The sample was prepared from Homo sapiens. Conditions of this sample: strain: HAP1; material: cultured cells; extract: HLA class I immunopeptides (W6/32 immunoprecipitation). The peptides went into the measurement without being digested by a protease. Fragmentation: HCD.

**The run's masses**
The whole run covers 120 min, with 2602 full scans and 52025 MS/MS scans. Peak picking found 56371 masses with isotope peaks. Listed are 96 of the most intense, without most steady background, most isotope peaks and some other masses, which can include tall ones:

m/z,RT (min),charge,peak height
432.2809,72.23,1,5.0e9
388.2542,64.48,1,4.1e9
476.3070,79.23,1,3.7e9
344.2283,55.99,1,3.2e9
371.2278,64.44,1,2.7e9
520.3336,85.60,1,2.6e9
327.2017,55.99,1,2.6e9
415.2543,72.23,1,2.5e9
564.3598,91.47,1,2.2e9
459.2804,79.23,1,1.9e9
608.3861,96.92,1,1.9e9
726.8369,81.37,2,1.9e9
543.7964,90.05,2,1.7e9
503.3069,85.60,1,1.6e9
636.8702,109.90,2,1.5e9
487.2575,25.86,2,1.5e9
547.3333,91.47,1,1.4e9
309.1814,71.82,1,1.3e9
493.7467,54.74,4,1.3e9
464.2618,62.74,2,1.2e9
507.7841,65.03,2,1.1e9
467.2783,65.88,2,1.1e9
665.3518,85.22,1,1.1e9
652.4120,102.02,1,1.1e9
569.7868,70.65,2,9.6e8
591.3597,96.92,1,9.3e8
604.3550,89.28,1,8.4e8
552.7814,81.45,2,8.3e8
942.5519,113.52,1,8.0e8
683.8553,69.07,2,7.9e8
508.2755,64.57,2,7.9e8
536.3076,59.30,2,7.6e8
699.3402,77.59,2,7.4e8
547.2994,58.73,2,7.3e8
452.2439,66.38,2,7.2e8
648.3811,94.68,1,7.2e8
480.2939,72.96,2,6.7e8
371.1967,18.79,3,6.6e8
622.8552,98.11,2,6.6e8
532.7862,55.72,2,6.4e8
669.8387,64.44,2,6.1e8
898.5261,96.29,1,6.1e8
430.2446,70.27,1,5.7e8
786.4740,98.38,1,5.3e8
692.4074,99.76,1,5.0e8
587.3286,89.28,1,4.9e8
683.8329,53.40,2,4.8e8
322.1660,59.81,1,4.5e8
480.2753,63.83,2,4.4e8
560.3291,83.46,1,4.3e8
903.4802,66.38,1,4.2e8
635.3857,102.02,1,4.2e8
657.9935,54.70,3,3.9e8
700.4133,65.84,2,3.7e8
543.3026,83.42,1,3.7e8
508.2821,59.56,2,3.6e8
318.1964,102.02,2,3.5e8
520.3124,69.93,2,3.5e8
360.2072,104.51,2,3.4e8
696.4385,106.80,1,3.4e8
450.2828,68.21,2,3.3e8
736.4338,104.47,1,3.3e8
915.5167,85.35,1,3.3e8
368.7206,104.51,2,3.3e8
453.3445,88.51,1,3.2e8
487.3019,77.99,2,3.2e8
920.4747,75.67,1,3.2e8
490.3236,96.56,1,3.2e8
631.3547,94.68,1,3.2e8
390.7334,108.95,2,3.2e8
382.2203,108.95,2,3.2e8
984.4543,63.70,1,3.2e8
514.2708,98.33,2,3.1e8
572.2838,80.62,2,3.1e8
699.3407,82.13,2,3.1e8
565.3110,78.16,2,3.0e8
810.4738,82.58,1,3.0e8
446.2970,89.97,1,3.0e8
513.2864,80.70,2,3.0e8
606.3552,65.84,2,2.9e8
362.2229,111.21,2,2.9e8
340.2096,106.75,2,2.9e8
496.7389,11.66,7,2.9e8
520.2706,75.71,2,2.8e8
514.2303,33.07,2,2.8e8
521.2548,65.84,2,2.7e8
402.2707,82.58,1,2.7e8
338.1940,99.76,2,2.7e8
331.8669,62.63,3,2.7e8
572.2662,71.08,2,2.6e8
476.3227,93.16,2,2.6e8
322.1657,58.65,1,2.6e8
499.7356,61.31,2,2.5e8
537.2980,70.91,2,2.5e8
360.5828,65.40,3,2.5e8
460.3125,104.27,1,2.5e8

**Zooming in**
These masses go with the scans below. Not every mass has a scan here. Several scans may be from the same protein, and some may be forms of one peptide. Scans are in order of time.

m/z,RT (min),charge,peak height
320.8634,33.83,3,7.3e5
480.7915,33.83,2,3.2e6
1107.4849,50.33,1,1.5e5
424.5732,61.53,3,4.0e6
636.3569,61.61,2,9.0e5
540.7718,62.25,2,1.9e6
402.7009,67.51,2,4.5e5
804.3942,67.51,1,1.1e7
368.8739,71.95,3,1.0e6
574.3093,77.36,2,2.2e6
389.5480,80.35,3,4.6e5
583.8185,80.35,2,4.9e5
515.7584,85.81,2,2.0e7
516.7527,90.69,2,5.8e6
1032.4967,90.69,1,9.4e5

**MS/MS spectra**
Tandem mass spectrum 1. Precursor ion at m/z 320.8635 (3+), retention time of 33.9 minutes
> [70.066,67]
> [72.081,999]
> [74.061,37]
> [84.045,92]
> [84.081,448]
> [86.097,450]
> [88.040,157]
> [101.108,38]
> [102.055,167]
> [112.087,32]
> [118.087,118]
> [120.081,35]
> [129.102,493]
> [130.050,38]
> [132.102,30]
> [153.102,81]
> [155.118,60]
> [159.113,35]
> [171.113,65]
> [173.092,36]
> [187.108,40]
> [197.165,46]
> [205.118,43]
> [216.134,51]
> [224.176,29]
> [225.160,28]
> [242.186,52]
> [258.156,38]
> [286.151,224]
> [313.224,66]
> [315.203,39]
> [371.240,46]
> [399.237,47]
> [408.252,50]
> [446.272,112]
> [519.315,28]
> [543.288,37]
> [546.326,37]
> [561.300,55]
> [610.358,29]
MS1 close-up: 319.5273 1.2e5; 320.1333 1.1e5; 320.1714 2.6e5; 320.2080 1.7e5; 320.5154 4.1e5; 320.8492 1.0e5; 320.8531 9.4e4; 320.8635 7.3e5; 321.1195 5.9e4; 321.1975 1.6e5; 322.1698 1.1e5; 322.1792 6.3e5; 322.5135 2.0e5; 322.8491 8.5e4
Annotation:
| m/z | ion |
|---|---|
| 72.081 | Imm-V |
| 84.045 | Imm-E-18 |
| 84.081 | Imm-K-17 |
| 86.097 | Imm-L/I |
| 101.108 | a1 |
| 102.055 | Imm-E |
| 118.087 | y1 |
| 187.108 | y2-18 |
| 205.118 | y2 |
| 216.134 | int. SK |
| 224.176 | b2-18 |
| 225.160 | b2-17 |
| 242.186 | b2 |
| 313.224 | b3 |
| 315.203 | int. SKV |
| 519.315 | y5 |
Leading candidate: KLAESKVSV
How sure: 0.99

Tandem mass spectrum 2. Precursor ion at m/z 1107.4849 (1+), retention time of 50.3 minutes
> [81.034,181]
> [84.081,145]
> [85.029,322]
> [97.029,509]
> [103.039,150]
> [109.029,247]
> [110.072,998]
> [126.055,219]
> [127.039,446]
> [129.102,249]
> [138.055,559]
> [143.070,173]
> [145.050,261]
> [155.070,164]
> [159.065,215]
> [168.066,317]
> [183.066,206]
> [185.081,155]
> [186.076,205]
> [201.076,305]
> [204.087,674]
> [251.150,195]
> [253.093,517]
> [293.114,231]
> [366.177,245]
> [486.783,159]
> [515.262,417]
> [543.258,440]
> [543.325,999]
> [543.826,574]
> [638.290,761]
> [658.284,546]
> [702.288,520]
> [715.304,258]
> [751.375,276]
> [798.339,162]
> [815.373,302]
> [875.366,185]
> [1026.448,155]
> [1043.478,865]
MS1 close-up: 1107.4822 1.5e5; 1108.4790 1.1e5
Annotation:
| m/z | ion |
|---|---|
| 110.072 | Imm-H |
| 293.114 | b2 |
| 366.177 | int. IHD |
| 515.262 | a4 |
| 543.258 | b4 |
| 638.290 | y6-64 |
| 658.284 | b5 |
| 702.288 | y6 |
| 715.304 | b6 |
| 751.375 | y7-64 |
| 798.339 | y7-17 |
| 815.373 | y7 |
| 1043.478 | precursor-64 |
Leading candidate: YEIHDGM(+15.99)NL
How sure: 0.99

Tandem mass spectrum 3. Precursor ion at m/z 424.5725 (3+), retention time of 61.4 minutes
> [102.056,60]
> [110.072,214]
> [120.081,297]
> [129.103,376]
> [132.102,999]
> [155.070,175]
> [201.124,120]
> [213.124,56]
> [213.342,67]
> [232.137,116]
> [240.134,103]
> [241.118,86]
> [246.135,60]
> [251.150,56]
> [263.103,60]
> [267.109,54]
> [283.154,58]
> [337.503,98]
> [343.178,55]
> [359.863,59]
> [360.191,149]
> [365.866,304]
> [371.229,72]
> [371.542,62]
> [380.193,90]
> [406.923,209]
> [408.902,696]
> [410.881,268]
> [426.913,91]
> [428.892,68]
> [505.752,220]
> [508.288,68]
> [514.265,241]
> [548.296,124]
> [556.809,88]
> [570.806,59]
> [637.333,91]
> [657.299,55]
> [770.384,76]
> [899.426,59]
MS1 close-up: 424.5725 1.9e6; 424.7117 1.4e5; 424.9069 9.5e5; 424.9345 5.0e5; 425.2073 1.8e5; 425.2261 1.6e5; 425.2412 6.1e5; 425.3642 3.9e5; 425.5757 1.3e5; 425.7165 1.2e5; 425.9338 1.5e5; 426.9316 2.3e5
Annotation:
| m/z | ion |
|---|---|
| 102.056 | Imm-E |
| 110.072 | Imm-H |
| 120.081 | Imm-F |
| 132.102 | y1 |
| 240.134 | b2-18 |
| 241.118 | b2-17 |
| 246.135 | b4-17^2 |
| 251.150 | int. LH |
| 263.103 | int. FD |
| 267.109 | int. HE |
| 371.229 | b3 |
| 380.193 | int. ELH |
| 505.752 | b8-17^2 |
| 508.288 | b4 |
| 514.265 | b8^2 |
| 570.806 | b9^2 |
| 637.333 | b5 |
Leading candidate: KELHEKFDLL
How sure: 0.99

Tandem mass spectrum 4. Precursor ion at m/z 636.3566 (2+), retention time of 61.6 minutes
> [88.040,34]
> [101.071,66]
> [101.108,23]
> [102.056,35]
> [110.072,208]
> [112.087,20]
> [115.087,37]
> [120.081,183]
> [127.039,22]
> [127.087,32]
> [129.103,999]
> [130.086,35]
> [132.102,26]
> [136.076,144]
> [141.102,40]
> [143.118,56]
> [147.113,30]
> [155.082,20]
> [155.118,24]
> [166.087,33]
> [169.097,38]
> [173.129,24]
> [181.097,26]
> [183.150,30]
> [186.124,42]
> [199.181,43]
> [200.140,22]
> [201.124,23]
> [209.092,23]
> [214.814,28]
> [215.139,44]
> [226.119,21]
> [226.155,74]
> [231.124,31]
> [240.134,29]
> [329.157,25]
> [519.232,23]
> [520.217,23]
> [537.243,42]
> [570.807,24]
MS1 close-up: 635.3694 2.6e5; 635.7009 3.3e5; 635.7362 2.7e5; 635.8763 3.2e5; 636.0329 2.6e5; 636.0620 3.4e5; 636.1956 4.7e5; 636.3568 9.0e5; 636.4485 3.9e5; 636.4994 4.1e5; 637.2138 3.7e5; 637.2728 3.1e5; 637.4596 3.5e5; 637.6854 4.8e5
Annotation:
| m/z | ion |
|---|---|
| 88.040 | Imm-D |
| 101.108 | a1 |
| 102.056 | Imm-E |
| 110.072 | Imm-H |
| 120.081 | Imm-F |
| 132.102 | y1 |
| 240.134 | b2-18 |
| 570.807 | b9^2 |
Leading candidate: KELHEKFDLL
How sure: 0.60

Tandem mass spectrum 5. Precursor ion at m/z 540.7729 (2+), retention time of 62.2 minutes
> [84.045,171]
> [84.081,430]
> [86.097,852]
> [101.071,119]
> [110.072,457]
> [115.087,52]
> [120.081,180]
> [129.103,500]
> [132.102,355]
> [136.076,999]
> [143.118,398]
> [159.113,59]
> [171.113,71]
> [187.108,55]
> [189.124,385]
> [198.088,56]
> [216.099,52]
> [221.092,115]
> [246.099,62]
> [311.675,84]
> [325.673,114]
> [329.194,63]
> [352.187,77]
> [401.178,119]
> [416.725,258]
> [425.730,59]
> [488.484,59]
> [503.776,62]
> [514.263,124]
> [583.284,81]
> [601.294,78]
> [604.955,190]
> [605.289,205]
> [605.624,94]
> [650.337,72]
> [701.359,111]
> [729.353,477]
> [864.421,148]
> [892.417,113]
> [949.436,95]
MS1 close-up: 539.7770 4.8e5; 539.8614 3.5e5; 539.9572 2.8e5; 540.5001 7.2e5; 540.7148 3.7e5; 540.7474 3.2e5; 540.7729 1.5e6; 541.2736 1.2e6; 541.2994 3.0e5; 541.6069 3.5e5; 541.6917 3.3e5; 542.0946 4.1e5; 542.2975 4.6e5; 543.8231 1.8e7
Annotation:
| m/z | ion |
|---|---|
| 84.045 | Imm-E-18 |
| 86.097 | Imm-L/I |
| 101.071 | Imm-Q |
| 132.102 | y1 |
| 136.076 | Imm-Y |
| 171.113 | y2-18 |
| 189.124 | y2 |
| 198.088 | int. SQ-18 |
| 216.099 | int. SQ |
| 221.092 | int. YG |
| 352.187 | y3 |
| 401.178 | b3 |
| 514.263 | b4 |
| 583.284 | b5-18 |
| 601.294 | b5 |
| 701.359 | a6 |
| 729.353 | b6 |
| 864.421 | a7 |
| 892.417 | b7 |
| 949.436 | b8 |
Leading candidate: REDISQYGI
How sure: 0.99

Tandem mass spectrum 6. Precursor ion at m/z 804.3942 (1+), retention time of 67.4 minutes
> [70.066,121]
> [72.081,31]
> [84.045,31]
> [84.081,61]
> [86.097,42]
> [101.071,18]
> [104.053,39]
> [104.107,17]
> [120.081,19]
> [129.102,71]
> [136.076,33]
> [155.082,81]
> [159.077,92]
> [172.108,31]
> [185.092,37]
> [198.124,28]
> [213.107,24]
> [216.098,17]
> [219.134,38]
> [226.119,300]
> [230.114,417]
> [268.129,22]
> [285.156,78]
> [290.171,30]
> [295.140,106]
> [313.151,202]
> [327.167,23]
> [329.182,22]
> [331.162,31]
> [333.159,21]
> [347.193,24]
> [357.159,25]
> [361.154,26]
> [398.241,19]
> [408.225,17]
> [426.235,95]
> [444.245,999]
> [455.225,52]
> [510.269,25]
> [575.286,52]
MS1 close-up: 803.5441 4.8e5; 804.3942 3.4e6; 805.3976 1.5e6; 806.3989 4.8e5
Annotation:
| m/z | ion |
|---|---|
| 70.066 | Imm-P |
| 86.097 | Imm-L/I |
| 104.053 | Imm-M |
| 155.082 | int. PG |
| 159.077 | b2 |
| 216.098 | int. GAS |
| 219.134 | y2 |
| 226.119 | int. PGA |
| 230.114 | b3 |
| 290.171 | y3 |
| 313.151 | int. PGAS |
| 329.182 | y4-18 |
| 333.159 | a4 |
| 347.193 | y4 |
| 357.159 | int. AMPG |
| 361.154 | b4 |
| 426.235 | y5-18 |
| 444.245 | y5 |
| 575.286 | y6 |
Leading candidate: SAAMPGASL
How sure: 0.98

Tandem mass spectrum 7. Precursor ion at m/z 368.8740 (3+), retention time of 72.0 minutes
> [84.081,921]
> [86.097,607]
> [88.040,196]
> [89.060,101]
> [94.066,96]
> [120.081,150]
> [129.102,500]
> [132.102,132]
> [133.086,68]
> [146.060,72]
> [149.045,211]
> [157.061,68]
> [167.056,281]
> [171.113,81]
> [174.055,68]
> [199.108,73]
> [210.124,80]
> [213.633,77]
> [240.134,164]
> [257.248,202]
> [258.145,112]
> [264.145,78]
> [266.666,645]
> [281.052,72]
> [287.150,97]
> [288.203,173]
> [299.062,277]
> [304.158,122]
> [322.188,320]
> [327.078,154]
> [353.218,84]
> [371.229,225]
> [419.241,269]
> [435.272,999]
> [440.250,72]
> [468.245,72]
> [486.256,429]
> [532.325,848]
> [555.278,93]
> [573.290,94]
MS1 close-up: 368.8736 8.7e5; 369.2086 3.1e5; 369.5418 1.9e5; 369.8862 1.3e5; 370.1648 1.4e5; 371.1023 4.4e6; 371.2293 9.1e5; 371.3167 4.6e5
Annotation:
| m/z | ion |
|---|---|
| 84.081 | Imm-K-17 |
| 86.097 | Imm-L/I |
| 88.040 | Imm-D |
| 120.081 | Imm-F |
| 132.102 | y1 |
| 240.134 | b2-18 |
| 258.145 | b2 |
| 266.666 | y4^2 |
| 287.150 | b5^2 |
| 288.203 | y2 |
| 353.218 | b3-18 |
| 371.229 | b3 |
| 435.272 | y3 |
| 468.245 | b4-18 |
| 486.256 | b4 |
| 532.325 | y4 |
| 555.278 | b5-18 |
| 573.290 | b5 |
Leading candidate: KELDSPFRL
How sure: 0.99

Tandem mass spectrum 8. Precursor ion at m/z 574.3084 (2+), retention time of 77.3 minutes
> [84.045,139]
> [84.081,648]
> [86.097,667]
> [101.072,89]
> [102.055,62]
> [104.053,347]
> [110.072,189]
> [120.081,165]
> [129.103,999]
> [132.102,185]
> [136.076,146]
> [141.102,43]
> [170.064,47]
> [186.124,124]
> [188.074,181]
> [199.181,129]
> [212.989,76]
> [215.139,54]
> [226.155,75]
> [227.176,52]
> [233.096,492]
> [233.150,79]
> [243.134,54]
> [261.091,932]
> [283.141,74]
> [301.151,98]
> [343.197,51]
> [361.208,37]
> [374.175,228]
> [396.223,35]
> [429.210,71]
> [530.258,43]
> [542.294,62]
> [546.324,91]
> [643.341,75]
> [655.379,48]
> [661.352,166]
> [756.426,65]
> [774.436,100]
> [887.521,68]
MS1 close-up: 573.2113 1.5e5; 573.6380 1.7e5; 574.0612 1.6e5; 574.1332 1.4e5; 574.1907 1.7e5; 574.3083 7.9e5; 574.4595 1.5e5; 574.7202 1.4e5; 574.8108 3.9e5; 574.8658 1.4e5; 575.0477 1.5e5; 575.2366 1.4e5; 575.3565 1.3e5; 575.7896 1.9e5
Annotation:
| m/z | ion |
|---|---|
| 84.045 | Imm-E-18 |
| 84.081 | Imm-K-17 |
| 86.097 | Imm-L/I |
| 101.072 | Imm-Q |
| 102.055 | Imm-E |
| 104.053 | Imm-M |
| 132.102 | y1 |
| 186.124 | int. GK |
| 199.181 | int. LL-28 |
| 215.139 | y2-18 |
| 227.176 | int. LL |
| 233.096 | a2 |
| 233.150 | y2 |
| 243.134 | int. EL |
| 261.091 | b2 |
| 301.151 | int. DGK |
| 343.197 | y3-18 |
| 361.208 | y3 |
| 374.175 | b3 |
| 429.210 | int. DGKQ |
| 546.324 | y5 |
| 643.341 | y6-18 |
| 661.352 | y6 |
| 756.426 | y7-18 |
| 774.436 | y7 |
| 887.521 | y8 |
Leading candidate: MELLDGKQTL
How sure: 0.99

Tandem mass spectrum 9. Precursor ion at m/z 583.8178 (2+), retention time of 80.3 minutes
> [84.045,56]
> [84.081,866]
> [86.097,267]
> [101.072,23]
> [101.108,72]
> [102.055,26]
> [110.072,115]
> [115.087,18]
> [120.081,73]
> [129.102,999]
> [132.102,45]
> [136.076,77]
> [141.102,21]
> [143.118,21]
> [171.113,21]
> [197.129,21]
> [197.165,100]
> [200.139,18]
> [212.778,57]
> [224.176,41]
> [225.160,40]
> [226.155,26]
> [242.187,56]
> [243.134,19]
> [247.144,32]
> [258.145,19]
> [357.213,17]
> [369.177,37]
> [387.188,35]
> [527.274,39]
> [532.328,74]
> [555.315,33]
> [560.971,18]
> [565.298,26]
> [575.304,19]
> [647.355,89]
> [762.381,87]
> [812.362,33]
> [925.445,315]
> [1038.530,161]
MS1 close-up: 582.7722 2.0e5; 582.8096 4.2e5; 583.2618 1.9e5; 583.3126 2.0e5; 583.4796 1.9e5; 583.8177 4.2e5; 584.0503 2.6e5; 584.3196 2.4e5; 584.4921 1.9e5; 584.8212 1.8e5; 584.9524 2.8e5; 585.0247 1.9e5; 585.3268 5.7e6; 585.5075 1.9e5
Annotation:
| m/z | ion |
|---|---|
| 84.081 | Imm-K-17 |
| 86.097 | Imm-L/I |
| 101.108 | a1 |
| 132.102 | y1 |
| 136.076 | Imm-Y |
| 224.176 | b2-18 |
| 225.160 | b2-17 |
| 242.187 | b2 |
| 532.328 | y4 |
| 575.304 | precursor-17^2 |
| 647.355 | y5 |
| 762.381 | y6 |
| 925.445 | y7 |
| 1038.530 | y8 |
Leading candidate: KLYDDMIRL
How sure: 0.99

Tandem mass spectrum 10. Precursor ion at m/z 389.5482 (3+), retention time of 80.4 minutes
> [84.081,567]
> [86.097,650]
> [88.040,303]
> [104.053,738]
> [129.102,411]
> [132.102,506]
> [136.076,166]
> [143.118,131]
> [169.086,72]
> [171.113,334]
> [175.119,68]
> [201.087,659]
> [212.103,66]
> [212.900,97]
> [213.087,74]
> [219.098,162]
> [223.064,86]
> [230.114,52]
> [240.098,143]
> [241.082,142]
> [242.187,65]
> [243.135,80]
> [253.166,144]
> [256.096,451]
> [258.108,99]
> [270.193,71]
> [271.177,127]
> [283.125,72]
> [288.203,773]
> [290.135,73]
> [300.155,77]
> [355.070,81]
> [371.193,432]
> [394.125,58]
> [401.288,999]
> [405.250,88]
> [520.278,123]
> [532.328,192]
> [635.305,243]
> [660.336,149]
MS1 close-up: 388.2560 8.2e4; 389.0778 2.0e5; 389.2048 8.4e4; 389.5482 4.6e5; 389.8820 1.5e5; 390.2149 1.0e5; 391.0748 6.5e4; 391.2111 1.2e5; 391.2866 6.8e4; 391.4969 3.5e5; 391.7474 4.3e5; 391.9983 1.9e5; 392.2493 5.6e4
Same neutral mass as scan 9, in a different charge state and at about the same time. Recurring here: scan 9's b2, y1 and y4.
Annotation:
| m/z | ion |
|---|---|
| 84.081 | Imm-K-17 |
| 86.097 | Imm-L/I |
| 88.040 | Imm-D |
| 104.053 | Imm-M |
| 132.102 | y1 |
| 136.076 | Imm-Y |
| 242.187 | b2 |
| 270.193 | y2-18 |
| 271.177 | y2-17 |
| 288.203 | y2 |
| 394.125 | int. YDD |
| 401.288 | y3 |
| 405.250 | b3 |
| 520.278 | b4 |
| 532.328 | y4 |
| 635.305 | b5 |
Leading candidate: KLYDDMIRL
How sure: 0.99

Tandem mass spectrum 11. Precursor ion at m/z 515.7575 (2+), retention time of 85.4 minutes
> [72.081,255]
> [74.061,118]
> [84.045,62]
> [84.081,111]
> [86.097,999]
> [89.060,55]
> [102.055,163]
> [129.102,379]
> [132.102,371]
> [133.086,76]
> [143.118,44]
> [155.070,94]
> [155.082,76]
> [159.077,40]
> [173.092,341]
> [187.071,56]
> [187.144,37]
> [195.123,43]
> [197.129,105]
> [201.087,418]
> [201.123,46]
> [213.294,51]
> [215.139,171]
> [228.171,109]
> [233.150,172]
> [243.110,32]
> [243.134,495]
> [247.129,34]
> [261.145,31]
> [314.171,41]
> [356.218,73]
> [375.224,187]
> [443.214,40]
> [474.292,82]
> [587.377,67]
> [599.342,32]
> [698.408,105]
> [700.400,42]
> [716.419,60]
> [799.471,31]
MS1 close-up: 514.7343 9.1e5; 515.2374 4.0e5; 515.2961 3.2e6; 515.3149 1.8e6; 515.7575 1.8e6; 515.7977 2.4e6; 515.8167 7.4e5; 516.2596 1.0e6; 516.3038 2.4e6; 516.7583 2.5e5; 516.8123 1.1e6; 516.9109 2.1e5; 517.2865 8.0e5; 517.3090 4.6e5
Annotation:
| m/z | ion |
|---|---|
| 74.061 | Imm-T |
| 84.045 | Imm-E-18 |
| 86.097 | Imm-L/I |
| 102.055 | Imm-E |
| 132.102 | y1 |
| 159.077 | a2 |
| 187.071 | b2 |
| 215.139 | y2-18 |
| 233.150 | y2 |
| 474.292 | y4 |
Leading candidate: ADPGSELQTL
How sure: 0.25
Alternative assignments: GEENQVLEL, 0.20

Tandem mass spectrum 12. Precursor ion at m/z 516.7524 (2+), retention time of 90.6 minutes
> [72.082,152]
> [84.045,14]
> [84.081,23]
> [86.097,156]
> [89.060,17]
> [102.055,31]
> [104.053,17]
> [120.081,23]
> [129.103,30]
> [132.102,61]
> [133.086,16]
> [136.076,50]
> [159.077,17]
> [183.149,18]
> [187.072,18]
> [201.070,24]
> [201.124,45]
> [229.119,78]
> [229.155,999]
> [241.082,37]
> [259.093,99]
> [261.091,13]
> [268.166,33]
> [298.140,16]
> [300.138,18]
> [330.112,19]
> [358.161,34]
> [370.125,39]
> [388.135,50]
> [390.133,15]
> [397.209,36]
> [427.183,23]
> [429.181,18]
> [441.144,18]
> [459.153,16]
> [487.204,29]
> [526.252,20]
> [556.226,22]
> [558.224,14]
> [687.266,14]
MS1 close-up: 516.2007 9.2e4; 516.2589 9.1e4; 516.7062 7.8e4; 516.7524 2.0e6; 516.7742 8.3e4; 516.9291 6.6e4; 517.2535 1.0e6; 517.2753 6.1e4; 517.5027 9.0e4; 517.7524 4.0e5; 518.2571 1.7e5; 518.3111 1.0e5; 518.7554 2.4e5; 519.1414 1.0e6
Annotation:
| m/z | ion |
|---|---|
| 72.082 | Imm-V |
| 84.045 | Imm-E-18 |
| 86.097 | Imm-L/I |
| 102.055 | Imm-E |
| 104.053 | Imm-M |
| 132.102 | y1 |
| 201.124 | a2 |
| 229.119 | b2 |
| 229.155 | y2 |
| 241.082 | int. EE-18 |
| 259.093 | int. EE |
| 261.091 | int. EM |
| 358.161 | b3 |
| 370.125 | int. EEE-18 |
| 388.135 | int. EEE |
| 390.133 | int. EEM |
| 487.204 | b4 |
| 687.266 | b6-18 |
Leading candidate: VEEEMSVPL
How sure: 0.99

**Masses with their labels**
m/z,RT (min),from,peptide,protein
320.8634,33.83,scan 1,KLAESKVSV,SCAF11
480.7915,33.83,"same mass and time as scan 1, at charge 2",KLAESKVSV,SCAF11
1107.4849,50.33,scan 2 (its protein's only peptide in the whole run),YEIHDGM(+15.99)NL,UBL5 (rests on one peptide)
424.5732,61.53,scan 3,KELHEKFDLL,SEPTIN11
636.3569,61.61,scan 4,KELHEKFDLL (uncertain),"SEPTIN11, if the peptide is right"
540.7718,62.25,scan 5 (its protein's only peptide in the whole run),REDISQYGI,CSTPP1 (rests on one peptide)
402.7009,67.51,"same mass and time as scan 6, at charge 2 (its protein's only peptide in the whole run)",SAAMPGASL,B4GALT1 (rests on one peptide)
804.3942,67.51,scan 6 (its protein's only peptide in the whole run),SAAMPGASL,B4GALT1 (rests on one peptide)
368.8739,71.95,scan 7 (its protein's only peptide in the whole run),KELDSPFRL,PHTF2 (rests on one peptide)
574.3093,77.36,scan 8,MELLDGKQTL,NCAPD2
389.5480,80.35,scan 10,KLYDDMIRL,IFT172
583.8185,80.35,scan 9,KLYDDMIRL,IFT172
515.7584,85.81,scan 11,ADPGSELQTL (only a guess),-
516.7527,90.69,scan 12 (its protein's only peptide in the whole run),VEEEMSVPL,NDUFV1 (rests on one peptide)
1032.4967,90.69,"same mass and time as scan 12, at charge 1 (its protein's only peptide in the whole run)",VEEEMSVPL,NDUFV1 (rests on one peptide)